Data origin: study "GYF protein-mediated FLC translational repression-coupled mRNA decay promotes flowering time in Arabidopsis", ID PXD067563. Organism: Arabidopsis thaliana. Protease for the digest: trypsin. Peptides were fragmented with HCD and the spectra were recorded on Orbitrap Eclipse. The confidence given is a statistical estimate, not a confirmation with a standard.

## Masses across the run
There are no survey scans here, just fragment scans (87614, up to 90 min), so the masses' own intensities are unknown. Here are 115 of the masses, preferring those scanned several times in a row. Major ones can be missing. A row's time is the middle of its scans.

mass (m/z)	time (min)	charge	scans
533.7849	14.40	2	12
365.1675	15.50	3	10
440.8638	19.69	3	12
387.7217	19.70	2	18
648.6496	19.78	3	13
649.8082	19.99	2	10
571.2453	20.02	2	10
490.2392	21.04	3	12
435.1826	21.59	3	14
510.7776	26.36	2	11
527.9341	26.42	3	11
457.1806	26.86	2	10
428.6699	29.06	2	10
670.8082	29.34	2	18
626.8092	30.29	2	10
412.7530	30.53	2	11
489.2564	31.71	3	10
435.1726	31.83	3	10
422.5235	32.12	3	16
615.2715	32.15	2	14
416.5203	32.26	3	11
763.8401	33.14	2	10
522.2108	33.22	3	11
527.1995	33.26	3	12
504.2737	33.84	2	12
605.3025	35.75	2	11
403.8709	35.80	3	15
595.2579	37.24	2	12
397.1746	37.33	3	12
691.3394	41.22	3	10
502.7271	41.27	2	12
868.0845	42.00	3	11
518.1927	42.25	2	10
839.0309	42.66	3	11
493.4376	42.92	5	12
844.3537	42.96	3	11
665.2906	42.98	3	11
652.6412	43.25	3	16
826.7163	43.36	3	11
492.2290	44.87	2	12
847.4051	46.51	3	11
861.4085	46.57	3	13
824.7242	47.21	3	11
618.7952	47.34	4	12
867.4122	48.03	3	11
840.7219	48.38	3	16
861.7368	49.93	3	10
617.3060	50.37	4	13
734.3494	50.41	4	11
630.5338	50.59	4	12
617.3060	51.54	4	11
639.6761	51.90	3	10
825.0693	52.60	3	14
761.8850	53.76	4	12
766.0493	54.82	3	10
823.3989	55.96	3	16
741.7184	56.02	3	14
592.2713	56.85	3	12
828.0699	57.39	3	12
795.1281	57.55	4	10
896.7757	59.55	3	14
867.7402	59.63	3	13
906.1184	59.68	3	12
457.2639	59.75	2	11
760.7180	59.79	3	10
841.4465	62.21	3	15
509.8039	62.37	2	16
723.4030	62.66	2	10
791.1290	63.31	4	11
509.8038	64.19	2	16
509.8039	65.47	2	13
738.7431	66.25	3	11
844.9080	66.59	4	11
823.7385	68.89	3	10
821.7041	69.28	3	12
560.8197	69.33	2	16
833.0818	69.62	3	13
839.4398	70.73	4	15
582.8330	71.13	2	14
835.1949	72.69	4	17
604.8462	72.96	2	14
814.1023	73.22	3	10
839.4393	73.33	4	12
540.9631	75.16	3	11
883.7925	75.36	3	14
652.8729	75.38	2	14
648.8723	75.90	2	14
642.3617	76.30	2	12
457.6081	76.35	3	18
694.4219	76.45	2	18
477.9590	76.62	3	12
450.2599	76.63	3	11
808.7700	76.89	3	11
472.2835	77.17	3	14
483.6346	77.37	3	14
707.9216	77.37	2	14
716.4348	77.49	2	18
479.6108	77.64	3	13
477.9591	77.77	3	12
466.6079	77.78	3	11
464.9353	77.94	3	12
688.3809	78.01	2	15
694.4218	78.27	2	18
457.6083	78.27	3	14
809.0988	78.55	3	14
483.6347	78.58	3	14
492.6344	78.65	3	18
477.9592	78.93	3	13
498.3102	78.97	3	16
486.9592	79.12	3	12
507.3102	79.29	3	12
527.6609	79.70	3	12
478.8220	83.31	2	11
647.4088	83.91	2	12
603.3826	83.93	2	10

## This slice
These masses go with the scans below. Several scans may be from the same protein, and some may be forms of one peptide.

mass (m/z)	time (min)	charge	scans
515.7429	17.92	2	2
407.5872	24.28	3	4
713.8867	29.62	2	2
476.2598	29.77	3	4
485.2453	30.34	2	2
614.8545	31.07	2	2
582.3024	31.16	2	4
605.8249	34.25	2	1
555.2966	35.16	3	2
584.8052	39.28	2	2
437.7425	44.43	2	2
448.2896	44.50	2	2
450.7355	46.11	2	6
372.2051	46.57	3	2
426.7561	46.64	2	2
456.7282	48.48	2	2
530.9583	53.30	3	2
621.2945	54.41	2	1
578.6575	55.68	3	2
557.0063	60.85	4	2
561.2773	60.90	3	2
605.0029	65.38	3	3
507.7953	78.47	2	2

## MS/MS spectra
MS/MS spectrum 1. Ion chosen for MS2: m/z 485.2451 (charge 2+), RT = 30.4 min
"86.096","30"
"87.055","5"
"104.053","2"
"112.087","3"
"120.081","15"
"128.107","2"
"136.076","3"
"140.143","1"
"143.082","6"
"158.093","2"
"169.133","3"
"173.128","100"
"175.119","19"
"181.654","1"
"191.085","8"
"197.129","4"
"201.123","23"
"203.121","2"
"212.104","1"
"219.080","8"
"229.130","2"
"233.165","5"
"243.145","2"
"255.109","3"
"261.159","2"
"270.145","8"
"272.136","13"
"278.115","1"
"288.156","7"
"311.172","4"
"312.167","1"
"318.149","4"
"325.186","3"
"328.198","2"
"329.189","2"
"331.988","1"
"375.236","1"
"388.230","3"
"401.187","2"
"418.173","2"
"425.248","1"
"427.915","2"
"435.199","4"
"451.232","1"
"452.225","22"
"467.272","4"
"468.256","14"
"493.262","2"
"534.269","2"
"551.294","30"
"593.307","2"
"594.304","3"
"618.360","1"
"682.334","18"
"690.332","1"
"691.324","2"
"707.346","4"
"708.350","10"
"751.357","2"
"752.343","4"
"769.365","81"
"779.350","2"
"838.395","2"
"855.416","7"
Interpreted peaks: a2 = 173.128 | y6 = 769.365 | y4 = 551.294 | immonium L/I = 86.096 | b2 = 201.123 | y3 = 452.225 | y1 = 175.119 | y5 = 682.334 | y2-NH3 = 272.136 | SM internal = 219.080 | b3-H2O = 270.145 | SM-CO internal = 191.085 | b3 = 288.156 | immonium N = 87.055 | y3-NH3 = 435.199 | SMV internal = 318.149 | y6-NH3 = 752.343 | immonium R-NH3 = 112.087 | immonium Y = 136.076 | y1-NH3 = 158.093 | b4-H2O = 401.187 | y6-H2O = 751.357 | immonium M = 104.053 | y4-NH3 = 534.269 | YN internal = 278.115
Plausible peptides:
1. SLSMVYNR, 99%

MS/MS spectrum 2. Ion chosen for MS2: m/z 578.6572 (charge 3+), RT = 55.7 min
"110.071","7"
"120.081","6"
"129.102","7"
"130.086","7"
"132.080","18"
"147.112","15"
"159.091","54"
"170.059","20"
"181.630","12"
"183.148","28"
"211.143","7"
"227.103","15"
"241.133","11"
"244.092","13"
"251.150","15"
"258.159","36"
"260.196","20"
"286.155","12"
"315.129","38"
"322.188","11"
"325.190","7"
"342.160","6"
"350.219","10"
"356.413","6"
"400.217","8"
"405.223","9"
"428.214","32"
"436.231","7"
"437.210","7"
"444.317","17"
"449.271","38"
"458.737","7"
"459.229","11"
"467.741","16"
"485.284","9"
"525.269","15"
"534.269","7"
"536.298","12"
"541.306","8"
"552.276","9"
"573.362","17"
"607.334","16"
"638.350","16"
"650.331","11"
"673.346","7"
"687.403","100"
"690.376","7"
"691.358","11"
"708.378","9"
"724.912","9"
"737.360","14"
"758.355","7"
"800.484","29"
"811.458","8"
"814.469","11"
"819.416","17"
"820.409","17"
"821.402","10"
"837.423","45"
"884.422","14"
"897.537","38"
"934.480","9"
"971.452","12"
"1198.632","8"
Interpreted peaks: y6 = 687.403 | immonium W = 159.091 | b7 = 837.423 | y8(2+) = 449.271 | NEA internal = 315.129 | y8 = 897.537 | a2 = 258.159 | INEA internal = 428.214 | y7 = 800.484 | PI-CO internal = 183.148 | y2 = 260.196 | y5 = 573.362 | y4 = 444.317 | b7-H2O = 819.416 | b8(2+) = 467.741 | PINEAI internal = 638.350 | b5 = 607.334 | EP internal = 227.103 | LH internal = 251.150 | PINEA internal = 525.269 | y1 = 147.112 | NE internal = 244.092 | b4 = 536.298 | b2 = 286.155 | LHA internal = 322.188 | VLH internal = 350.219 | b6 = 708.378 | y13(2+) = 724.912 | b8 = 934.480 | PI internal = 211.143 | b8-H2O(2+) = 458.737 | immonium H = 110.071 | y1-NH3 = 130.086 | b6-H2O = 690.376 | y1-H2O = 129.102
Plausible peptides:
1. WVLHATEPINEAIIK, 99%

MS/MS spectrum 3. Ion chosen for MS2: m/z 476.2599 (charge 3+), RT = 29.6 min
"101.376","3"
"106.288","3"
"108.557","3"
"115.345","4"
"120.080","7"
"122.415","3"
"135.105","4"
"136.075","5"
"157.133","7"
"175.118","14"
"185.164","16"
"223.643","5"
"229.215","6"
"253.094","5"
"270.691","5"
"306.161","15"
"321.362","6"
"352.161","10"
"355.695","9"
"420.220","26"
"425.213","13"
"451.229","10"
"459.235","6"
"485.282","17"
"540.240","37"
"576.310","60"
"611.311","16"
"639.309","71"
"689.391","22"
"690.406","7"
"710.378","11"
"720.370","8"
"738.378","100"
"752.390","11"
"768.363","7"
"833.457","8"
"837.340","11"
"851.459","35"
Interpreted peaks: b7 = 738.378 | b6 = 639.309 | y6 = 576.310 | b5 = 540.240 | b8 = 851.459 | y4 = 420.220 | y7 = 689.391 | a6 = 611.311 | y1 = 175.118 | b4 = 425.213 | a7 = 710.378 | VHDV internal = 451.229 | VHD internal = 352.161 | b8-H2O = 833.457 | b7-H2O = 720.370 | y5-H2O = 459.235 | HD internal = 253.094
Plausible peptides:
1. STVHDVVLVGGSTR, 99%

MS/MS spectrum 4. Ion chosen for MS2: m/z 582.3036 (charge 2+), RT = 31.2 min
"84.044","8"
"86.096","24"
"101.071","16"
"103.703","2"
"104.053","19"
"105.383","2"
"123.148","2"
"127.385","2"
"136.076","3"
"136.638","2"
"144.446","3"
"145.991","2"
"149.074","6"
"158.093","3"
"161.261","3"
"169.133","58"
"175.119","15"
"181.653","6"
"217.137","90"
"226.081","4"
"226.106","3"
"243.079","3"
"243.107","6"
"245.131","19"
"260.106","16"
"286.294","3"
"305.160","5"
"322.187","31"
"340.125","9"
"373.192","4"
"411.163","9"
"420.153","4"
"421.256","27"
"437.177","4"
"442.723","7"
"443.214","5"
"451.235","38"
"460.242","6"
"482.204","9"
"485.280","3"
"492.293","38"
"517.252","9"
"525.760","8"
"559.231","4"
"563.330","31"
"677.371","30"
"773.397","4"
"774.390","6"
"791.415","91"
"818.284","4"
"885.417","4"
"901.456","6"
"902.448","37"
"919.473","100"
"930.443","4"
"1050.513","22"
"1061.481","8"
Interpreted peaks: y8 = 919.473 | y7 = 791.415 | a2 = 217.137 | y4 = 492.293 | y8-NH3 = 902.448 | y5 = 563.330 | y2 = 322.187 | y6 = 677.371 | y3 = 421.256 | immonium L/I = 86.096 | y9 = 1050.513 | b2 = 245.131 | immonium M = 104.053 | immonium Q = 101.071 | MQ internal = 260.106 | y1 = 175.119 | y9-NH3(2+) = 517.252 | immonium Q-NH3 = 84.044 | y9(2+) = 525.760 | QN internal = 243.107 | y8(2+) = 460.242 | y7-NH3 = 774.390 | y2-NH3 = 305.160 | b3 = 373.192 | y1-NH3 = 158.093
Plausible peptides:
1. IMQNNAAVFR, 99%

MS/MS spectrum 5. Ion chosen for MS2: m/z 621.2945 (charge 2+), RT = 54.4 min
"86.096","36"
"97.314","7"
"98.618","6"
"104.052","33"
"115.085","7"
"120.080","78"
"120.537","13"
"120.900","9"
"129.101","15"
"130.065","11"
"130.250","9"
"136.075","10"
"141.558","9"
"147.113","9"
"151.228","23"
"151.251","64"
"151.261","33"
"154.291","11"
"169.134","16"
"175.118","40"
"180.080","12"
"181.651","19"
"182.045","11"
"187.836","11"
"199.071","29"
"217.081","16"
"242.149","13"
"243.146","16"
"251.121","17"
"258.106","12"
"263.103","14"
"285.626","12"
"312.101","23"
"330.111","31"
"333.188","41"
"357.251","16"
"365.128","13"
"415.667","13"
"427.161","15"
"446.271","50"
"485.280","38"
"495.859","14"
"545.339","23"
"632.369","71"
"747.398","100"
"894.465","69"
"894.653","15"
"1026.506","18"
Interpreted peaks: y7 = 747.398 | immonium F = 120.080 | y6 = 632.369 | y8 = 894.465 | y4 = 446.271 | y3 = 333.188 | y1 = 175.118 | immonium L/I = 86.096 | immonium M = 104.052 | b3-H2O = 330.111 | b2-H2O = 199.071 | y5 = 545.339 | b2 = 217.081 | FD internal = 263.103
Plausible peptides:
1. ESMFDSVISAR, 99%

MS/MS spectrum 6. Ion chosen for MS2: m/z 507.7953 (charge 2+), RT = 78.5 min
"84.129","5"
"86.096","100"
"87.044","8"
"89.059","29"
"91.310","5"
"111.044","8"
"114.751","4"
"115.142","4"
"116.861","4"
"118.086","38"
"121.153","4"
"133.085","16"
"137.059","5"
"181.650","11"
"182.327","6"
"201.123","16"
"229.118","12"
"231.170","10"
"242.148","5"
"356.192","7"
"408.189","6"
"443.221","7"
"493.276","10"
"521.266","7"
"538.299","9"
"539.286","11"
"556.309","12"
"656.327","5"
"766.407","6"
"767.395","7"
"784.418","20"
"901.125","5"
Interpreted peaks: immonium L/I = 86.096 | y1 = 118.086 | b8 = 784.418 | SL internal = 201.123 | b6 = 556.309 | LD internal = 229.118 | b6-NH3 = 539.286 | y2 = 231.170 | b6-H2O = 538.299 | b8-NH3 = 767.395 | b5 = 443.221 | b4 = 356.192 | b8-H2O = 766.407 | b3 = 242.148
Plausible peptides:
1. LGANSLLDIV, 99%

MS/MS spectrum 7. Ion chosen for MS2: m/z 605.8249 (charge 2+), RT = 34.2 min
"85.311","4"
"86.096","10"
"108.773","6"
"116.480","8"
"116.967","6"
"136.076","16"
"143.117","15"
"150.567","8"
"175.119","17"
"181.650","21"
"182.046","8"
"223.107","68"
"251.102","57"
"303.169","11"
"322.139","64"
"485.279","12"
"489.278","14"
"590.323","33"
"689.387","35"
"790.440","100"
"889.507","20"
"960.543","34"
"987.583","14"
Interpreted peaks: y7 = 790.440 | a2 = 223.107 | b3 = 322.139 | b2 = 251.102 | y6 = 689.387 | y9 = 960.543 | y5 = 590.323 | y8 = 889.507 | y1 = 175.119 | immonium Y = 136.076 | y4 = 489.278
Plausible peptides:
1. SYAVTVTVNTR, 99%

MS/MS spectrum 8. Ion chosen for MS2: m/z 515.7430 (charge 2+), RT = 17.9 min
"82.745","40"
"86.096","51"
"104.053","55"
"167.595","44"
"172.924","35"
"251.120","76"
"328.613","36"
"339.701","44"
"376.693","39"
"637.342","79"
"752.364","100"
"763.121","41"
Interpreted peaks: y6 = 752.364 | y5 = 637.342 | a2 = 251.120 | immonium M = 104.053 | y6(2+) = 376.693
Plausible peptides:
1. MFDGYNKR, 90%

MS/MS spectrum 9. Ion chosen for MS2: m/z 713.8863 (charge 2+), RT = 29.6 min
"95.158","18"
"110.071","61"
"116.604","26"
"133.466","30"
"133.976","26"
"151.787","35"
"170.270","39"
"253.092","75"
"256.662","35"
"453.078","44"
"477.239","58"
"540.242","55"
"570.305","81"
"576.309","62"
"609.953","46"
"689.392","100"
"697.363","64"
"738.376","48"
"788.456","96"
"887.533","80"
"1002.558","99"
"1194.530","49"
The same neutral mass as scan 3, in a different charge state and at about the same time. Shared peaks include that scan's b5, b7, y6 and y7.
Interpreted peaks: y7 = 689.392 | y10 = 1002.558 | y8 = 788.456 | y11(2+) = 570.305 | y9 = 887.533 | HD internal = 253.092 | y6 = 576.309 | immonium H = 110.071 | y5 = 477.239 | b5 = 540.242 | b7 = 738.376
Plausible peptides:
1. STVHDVVLVGGSTR, 99%

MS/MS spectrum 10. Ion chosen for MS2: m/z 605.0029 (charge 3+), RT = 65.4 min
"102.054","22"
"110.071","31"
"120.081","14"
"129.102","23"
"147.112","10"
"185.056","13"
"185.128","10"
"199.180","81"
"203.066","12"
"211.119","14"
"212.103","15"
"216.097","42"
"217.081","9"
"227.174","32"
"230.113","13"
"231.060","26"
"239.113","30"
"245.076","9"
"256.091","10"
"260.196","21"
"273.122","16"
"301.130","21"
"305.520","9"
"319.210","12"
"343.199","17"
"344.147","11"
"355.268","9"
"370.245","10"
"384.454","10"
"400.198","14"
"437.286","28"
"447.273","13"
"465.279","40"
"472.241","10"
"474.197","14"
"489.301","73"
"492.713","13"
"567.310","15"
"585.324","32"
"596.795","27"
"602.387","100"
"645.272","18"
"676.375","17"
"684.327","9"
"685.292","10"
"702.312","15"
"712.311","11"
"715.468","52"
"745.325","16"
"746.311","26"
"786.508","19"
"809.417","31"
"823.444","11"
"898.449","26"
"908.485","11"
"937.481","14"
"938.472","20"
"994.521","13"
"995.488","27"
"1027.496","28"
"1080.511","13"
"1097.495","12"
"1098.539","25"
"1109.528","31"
Interpreted peaks: y5 = 602.387 | y4 = 489.301 | y6 = 715.468 | b5 = 585.324 | b9 = 1027.496 | b8 = 898.449 | b2 = 231.060 | b10 = 1098.539 | y1-H2O = 129.102 | immonium E = 102.054 | y2 = 260.196 | y7 = 786.508 | LTQ internal = 343.199 | b5-H2O = 567.310 | b10-H2O = 1080.511 | a2 = 203.066 | b3 = 344.147 | y1 = 147.112 | b4 = 472.241 | y3-H2O = 370.245 | LKL internal = 355.268
Plausible peptides:
1. DDLKLPTDEALLTQLK, 99%

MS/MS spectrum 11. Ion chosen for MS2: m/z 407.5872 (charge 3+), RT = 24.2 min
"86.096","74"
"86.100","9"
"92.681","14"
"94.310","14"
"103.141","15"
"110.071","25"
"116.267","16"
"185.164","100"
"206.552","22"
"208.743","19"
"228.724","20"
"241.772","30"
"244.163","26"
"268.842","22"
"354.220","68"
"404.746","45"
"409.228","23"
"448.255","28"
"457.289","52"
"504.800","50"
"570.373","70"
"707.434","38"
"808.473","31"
Interpreted peaks: a2 = 185.164 | immonium L/I = 86.096 | y5 = 570.373 | y6(2+) = 354.220 | y4 = 457.289 | y9(2+) = 504.800 | y7(2+) = 404.746 | y6 = 707.434 | y7 = 808.473 | y8(2+) = 448.255 | y2 = 244.163 | immonium H = 110.071
Plausible peptides:
1. VILSTHLGRPK, 99%

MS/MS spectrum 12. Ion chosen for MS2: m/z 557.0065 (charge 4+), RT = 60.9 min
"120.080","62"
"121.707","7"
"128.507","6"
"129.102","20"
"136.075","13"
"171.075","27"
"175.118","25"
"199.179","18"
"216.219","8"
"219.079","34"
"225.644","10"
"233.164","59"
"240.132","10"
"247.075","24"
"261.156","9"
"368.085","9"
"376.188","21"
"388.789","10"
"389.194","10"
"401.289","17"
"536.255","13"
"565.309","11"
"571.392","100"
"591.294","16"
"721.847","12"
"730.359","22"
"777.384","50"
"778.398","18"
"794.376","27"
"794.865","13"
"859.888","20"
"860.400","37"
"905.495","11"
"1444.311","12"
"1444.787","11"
Interpreted peaks: immonium F = 120.080 | a2 = 233.164 | y6 = 777.384 | DM-CO internal = 219.079 | y12(2+) = 794.376 | y1 = 175.118 | DM internal = 247.075 | b3 = 376.188 | y13(2+) = 859.888 | y9(2+) = 591.294 | immonium Y = 136.075 | y7 = 905.495 | y4 = 565.309 | y3(2+) = 225.644 | y6(2+) = 389.194 | b2 = 261.156
Plausible peptides:
1. FIDMMENYFEKPDDFKR, 99%

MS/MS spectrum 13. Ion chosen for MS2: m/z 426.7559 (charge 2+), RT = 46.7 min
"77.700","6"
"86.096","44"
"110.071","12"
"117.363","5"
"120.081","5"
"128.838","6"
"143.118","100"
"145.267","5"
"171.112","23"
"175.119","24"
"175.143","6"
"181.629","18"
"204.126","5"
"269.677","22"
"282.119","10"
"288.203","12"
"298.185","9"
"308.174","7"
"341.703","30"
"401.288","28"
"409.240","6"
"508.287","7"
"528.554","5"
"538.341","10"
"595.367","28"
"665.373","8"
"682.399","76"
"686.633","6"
Interpreted peaks: a2 = 143.118 | y6 = 682.399 | immonium L/I = 86.096 | y6(2+) = 341.703 | y5 = 595.367 | y3 = 401.288 | y1 = 175.119 | b2 = 171.112 | y4(2+) = 269.677 | y2 = 288.203 | immonium H = 110.071 | SGH internal = 282.119 | y4 = 538.341 | y5(2+) = 298.185 | y6-NH3 = 665.373 | GHI internal = 308.174
Plausible peptides:
1. GLSGHILR, 99%

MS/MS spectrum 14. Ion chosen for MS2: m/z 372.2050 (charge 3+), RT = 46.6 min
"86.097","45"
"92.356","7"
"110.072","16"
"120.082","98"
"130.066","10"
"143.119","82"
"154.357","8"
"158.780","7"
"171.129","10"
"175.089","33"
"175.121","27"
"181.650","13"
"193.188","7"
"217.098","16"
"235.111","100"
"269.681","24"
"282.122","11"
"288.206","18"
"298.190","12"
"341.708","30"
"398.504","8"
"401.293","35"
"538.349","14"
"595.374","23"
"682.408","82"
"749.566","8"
Compared with scan 13, the neutral mass is about 262.10 Da heavier. Recurring here: that scan's y2, y3, y4, y4(2+), y5, y5(2+), y6 and y6(2+).
Interpreted peaks: a2 = 235.111 | immonium F = 120.082 | y6 = 682.408 | immonium L/I = 86.097 | y3 = 401.293 | y6(2+) = 341.708 | y1 = 175.121 | y4(2+) = 269.681 | y5 = 595.374 | y2 = 288.206 | immonium H = 110.072 | y4 = 538.349 | y5(2+) = 298.190 | SGH internal = 282.122
Plausible peptides:
1. DFGLSGHILR, 99%

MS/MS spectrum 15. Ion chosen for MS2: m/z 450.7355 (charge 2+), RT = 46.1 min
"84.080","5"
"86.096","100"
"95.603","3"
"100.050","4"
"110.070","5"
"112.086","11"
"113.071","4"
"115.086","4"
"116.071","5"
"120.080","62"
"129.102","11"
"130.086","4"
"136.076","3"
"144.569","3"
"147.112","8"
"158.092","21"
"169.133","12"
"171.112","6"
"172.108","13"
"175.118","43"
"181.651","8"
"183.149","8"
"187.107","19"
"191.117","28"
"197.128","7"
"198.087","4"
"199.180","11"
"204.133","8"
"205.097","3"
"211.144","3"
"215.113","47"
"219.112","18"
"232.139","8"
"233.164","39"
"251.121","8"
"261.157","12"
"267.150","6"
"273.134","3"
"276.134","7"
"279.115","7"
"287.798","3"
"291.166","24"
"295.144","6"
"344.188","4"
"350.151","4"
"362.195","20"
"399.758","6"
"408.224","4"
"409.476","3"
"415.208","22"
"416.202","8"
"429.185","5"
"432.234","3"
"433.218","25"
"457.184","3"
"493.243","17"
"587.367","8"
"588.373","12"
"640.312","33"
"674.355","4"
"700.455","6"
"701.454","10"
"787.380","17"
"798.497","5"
Interpreted peaks: immonium L/I = 86.096 | immonium F = 120.080 | a2 = 233.164 | y6 = 640.312 | y3 = 291.166 | y2-NH3 = 187.107 | y7 = 787.380 | y5 = 493.243 | b2 = 261.157 | y1-H2O = 129.102 | y2 = 204.133 | y1 = 147.112 | FM-CO internal = 251.121 | FM internal = 279.115 | FF-CO internal = 267.150 | FF internal = 295.144 | immonium K-NH3 = 84.080 | FMA internal = 350.151 | y1-NH3 = 130.086 | b3 = 408.224 | y4-H2O = 344.188
Plausible peptides:
1. IFFMASGK, 99%

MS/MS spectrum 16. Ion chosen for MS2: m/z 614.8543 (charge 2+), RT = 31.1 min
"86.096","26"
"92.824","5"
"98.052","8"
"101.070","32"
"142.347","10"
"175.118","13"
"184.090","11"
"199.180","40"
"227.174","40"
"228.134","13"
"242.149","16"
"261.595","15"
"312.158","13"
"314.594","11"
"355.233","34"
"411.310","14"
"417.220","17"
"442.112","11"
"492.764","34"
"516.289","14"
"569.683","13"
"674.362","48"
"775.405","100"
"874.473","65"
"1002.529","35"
Interpreted peaks: y7 = 775.405 | y8 = 874.473 | y6 = 674.362 | a2 = 199.180 | b2 = 227.174 | y9 = 1002.529 | b3 = 355.233 | y9-H2O(2+) = 492.764 | immonium Q = 101.070 | immonium L/I = 86.096 | y3 = 417.220 | LQ internal = 242.149 | y4 = 516.289 | QV internal = 228.134 | y1 = 175.118
Plausible peptides:
1. LLQVTGTVQNR, 99%

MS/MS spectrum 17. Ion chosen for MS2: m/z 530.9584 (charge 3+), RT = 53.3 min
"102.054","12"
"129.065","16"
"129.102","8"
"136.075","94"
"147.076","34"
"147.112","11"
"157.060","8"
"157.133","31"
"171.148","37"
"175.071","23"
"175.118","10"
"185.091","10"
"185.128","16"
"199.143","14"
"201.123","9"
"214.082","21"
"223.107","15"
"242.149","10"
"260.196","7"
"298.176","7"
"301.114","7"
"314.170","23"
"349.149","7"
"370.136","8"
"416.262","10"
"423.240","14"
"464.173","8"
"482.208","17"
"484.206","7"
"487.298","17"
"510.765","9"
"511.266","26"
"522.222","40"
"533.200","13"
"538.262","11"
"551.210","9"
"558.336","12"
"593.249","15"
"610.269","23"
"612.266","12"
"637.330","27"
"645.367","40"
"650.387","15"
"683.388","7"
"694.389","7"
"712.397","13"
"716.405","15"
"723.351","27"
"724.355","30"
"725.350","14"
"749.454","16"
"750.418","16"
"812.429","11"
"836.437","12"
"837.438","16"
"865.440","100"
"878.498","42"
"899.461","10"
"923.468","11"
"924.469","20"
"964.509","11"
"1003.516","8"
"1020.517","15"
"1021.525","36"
Interpreted peaks: immonium Y = 136.075 | y7 = 645.367 | y5 = 487.298 | y8 = 716.405 | b7 = 712.397 | y6 = 558.336 | y1 = 175.118 | b2 = 242.149 | y4 = 416.262 | b7-H2O = 694.389
Plausible peptides:
1. QILSGVNYASAAAGIR, 99%
Probable second peptide in the scan: ALEVVQYLK/2 at m/z 531.81, with y1 = 147.112 | b2 = 185.128 | y2 = 260.196 | b3 = 314.170 | y5 = 650.387 | y6 = 749.454 | y7 = 878.498

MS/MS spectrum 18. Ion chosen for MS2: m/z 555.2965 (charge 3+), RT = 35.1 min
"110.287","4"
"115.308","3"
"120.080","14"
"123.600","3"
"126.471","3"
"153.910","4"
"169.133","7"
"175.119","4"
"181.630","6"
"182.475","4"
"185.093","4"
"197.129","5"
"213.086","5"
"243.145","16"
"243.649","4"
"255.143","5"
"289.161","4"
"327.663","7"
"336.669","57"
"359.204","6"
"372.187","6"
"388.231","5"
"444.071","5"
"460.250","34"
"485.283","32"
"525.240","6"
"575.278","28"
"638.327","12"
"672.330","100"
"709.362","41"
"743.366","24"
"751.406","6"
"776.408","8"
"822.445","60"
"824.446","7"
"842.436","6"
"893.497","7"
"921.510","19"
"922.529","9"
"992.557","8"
Interpreted peaks: y6 = 672.330 | b9 = 822.445 | y6(2+) = 336.669 | b8 = 709.362 | y4 = 460.250 | y5 = 575.278 | y7 = 743.366 | b10 = 921.510 | b7 = 638.327 | b11 = 992.557 | y6-H2O(2+) = 327.663 | y7(2+) = 372.187 | b6 = 525.240 | y8 = 842.436 | y3 = 359.204 | PD internal = 213.086 | y2-NH3 = 255.143 | y1 = 175.119 | SP internal = 185.093
Plausible peptides:
1. AASTHGIALVAPDTSPR, 99%

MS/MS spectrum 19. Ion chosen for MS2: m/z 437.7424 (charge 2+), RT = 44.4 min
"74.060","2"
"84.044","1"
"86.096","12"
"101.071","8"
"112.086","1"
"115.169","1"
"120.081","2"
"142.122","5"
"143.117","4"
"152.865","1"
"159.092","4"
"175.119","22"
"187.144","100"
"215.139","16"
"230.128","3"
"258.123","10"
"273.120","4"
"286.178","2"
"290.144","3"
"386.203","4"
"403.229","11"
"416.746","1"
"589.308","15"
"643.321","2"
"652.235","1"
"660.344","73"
Interpreted peaks: a2 = 187.144 | y5 = 660.344 | y1 = 175.119 | b2 = 215.139 | y4 = 589.308 | immonium L/I = 86.096 | y3 = 403.229 | AW internal = 258.123 | y2-NH3 = 273.120 | y3-NH3 = 386.203 | immonium W = 159.092 | AW-CO internal = 230.128 | y2 = 290.144 | b3 = 286.178 | a1 = 74.060 | y5-NH3 = 643.321 | immonium R-NH3 = 112.086
Plausible peptides:
1. TIAWLDR, 99%

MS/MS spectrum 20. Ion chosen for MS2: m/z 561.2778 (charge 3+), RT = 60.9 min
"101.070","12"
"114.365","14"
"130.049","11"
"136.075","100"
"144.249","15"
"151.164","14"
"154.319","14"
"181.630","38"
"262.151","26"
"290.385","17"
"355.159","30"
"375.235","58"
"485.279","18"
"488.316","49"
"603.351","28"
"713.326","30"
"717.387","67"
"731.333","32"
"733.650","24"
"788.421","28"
Interpreted peaks: immonium Y = 136.075 | y6 = 717.387 | y3 = 375.235 | y4 = 488.316 | b6 = 731.333 | PEQ internal = 355.159 | b6-H2O = 713.326 | y5 = 603.351 | y7 = 788.421 | y2 = 262.151 | a1 = 101.070
Plausible peptides:
1. QFTPEQYANDLISR, 99%

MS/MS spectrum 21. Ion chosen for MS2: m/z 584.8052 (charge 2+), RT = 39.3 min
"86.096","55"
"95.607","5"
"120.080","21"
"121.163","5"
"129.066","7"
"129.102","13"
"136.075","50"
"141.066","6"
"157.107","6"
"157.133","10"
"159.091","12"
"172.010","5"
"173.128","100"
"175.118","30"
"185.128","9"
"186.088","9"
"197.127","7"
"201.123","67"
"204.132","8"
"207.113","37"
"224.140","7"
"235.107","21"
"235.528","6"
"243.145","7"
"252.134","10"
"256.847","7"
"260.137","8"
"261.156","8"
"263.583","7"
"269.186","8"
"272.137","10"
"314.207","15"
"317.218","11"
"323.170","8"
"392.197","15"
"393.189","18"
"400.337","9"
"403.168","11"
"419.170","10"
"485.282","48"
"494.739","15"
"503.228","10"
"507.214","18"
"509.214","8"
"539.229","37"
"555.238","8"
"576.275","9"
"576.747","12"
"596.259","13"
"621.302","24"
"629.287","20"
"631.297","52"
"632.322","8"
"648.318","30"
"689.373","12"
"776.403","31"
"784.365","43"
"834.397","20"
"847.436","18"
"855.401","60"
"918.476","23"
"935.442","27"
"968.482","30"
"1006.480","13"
Interpreted peaks: a2 = 173.128 | b2 = 201.123 | y7 = 855.401 | immonium L/I = 86.096 | immonium Y = 136.075 | y6 = 784.365 | y8 = 968.482 | y5 = 621.302 | b3 = 314.207 | y3 = 392.197 | y1-H2O = 129.102 | y4-NH3 = 503.228 | y2 = 261.156 | y2-H2O = 243.145
Plausible peptides:
1. SLIAYTQMNK, 99%

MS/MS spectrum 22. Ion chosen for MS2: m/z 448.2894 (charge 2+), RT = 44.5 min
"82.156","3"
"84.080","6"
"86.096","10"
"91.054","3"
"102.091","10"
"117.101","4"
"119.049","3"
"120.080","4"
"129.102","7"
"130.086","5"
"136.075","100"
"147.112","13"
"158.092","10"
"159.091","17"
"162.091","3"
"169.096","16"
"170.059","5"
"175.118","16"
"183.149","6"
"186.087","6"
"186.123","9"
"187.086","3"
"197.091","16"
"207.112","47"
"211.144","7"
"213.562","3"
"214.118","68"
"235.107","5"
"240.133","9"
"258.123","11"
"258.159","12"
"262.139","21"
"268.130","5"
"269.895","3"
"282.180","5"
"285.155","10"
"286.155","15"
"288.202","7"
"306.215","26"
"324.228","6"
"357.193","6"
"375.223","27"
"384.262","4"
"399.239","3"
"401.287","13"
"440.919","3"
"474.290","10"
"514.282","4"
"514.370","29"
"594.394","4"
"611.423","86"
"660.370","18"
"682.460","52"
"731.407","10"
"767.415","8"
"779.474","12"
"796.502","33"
Interpreted peaks: y5 = 611.423 | b2 = 214.118 | y6 = 682.460 | y7 = 796.502 | y4 = 514.370 | y5(2+) = 306.215 | b2-NH3 = 197.091 | y1 = 175.118 | AP internal = 169.096 | y3 = 401.287 | y7-NH3 = 779.474 | y1-NH3 = 158.092 | b3 = 285.155 | immonium L/I = 86.096 | a2 = 186.123 | PL internal = 211.144 | y2 = 288.202 | NA internal = 186.087 | PL-CO internal = 183.149 | PLL internal = 324.228 | APL internal = 282.180 | b3-NH3 = 268.130 | y5-NH3 = 594.394 | y3-NH3 = 384.262
Plausible peptides:
1. VNAPLLLR, 99%

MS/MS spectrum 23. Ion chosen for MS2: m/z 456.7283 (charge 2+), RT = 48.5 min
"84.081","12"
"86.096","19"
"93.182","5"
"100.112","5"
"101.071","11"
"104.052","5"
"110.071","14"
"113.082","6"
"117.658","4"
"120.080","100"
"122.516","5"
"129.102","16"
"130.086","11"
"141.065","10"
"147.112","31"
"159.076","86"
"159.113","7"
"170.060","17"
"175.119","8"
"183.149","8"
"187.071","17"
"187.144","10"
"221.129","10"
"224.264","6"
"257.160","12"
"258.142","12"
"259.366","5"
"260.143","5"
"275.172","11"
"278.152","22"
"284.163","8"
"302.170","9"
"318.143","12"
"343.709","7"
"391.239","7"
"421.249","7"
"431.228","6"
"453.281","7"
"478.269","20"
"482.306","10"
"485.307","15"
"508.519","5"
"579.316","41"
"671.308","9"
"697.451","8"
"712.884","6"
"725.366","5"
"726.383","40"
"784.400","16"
Interpreted peaks: immonium F = 120.080 | a2 = 159.076 | y5 = 579.316 | y6 = 726.383 | y1 = 147.112 | y2 = 278.152 | y4 = 478.269 | immonium L/I = 86.096 | b2 = 187.071 | y1-H2O = 129.102 | immonium K-NH3 = 84.081 | y1-NH3 = 130.086 | TSL internal = 302.170 | y3 = 391.239 | immonium M = 104.052 | y2-H2O = 260.143
Plausible peptides:
1. DAFTSLMK, 99%

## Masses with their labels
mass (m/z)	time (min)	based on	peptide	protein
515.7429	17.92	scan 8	MFDGYNKR	SFGH
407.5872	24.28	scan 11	VILSTHLGRPK	PGK1 (or a close relative)
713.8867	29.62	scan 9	STVHDVVLVGGSTR	HSP70-1
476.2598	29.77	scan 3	STVHDVVLVGGSTR	HSP70-1
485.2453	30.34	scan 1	SLSMVYNR	ATPC1
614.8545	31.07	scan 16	LLQVTGTVQNR	At5g08650
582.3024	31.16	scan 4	IMQNNAAVFR	SDH1-1
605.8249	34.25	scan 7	SYAVTVTVNTR	SBT1.6
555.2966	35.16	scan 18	AASTHGIALVAPDTSPR	SFGH
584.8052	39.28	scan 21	SLIAYTQMNK	At1g27530
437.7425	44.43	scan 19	TIAWLDR	SDH1-1
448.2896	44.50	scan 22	VNAPLLLR	SFGH
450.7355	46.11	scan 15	IFFMASGK	At5g08650
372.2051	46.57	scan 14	DFGLSGHILR	rps14
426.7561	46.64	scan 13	GLSGHILR	rps14
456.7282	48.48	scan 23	DAFTSLMK	2-oxoglutarate (2OG) and Fe(II)-dependent oxygenase superfamily protein (A0A5S9YC64)
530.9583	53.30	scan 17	QILSGVNYASAAAGIR	At1g29670
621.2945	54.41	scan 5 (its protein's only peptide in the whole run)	ESMFDSVISAR	PRMT10 (rests on one peptide)
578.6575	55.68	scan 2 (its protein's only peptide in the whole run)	WVLHATEPINEAIIK	PMK (rests on one peptide)
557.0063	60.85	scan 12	FIDMMENYFEKPDDFKR	2-oxoglutarate (2OG) and Fe(II)-dependent oxygenase superfamily protein (A0A5S9YC64)
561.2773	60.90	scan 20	QFTPEQYANDLISR	At1g29670
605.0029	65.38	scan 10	DDLKLPTDEALLTQLK	ELF5A-3
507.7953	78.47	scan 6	LGANSLLDIV	SDH1-1 (or a close relative)

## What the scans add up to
- Scans 4, 6 and 19: 3 peptides of Succinate dehydrogenase [ubiquinone] flavoprotein subunit 1, mitochondrial (SDH1-1, O82663). These scans cover residues 442-451, 482-488 and 508-517 of its 634 residues. 1 of the peptides could also come from a close relative.
- Scans 8, 18 and 22: 3 peptides of S-formylglutathione hydrolase (SFGH, Q8LAS8). These scans cover residues 13-20, 73-89 and 248-255 of its 284 residues.
- Scans 12 and 23: 2 peptides of 2-oxoglutarate (2OG) and Fe(II)-dependent oxygenase superfamily protein (C24_LOCUS24868, A0A5S9YC64). These scans cover residues 55-71 and 185-192 of its 355 residues.
- Scans 13 and 14: 2 peptides of Small ribosomal subunit protein uS14c (rps14, P56804). These scans cover residues 75-84 of its 100 residues.
- Scans 15 and 16: 2 peptides of Translation factor GUF1 homolog, chloroplastic (At5g08650, Q9FNM5). These scans cover residues 106-116 and 304-311 of its 681 residues.
- Scans 17 and 20: 2 peptides of GDSL esterase/lipase At1g29670 (At1g29670, Q9C7N4). These scans cover residues 101-116 and 186-199 of its 363 residues.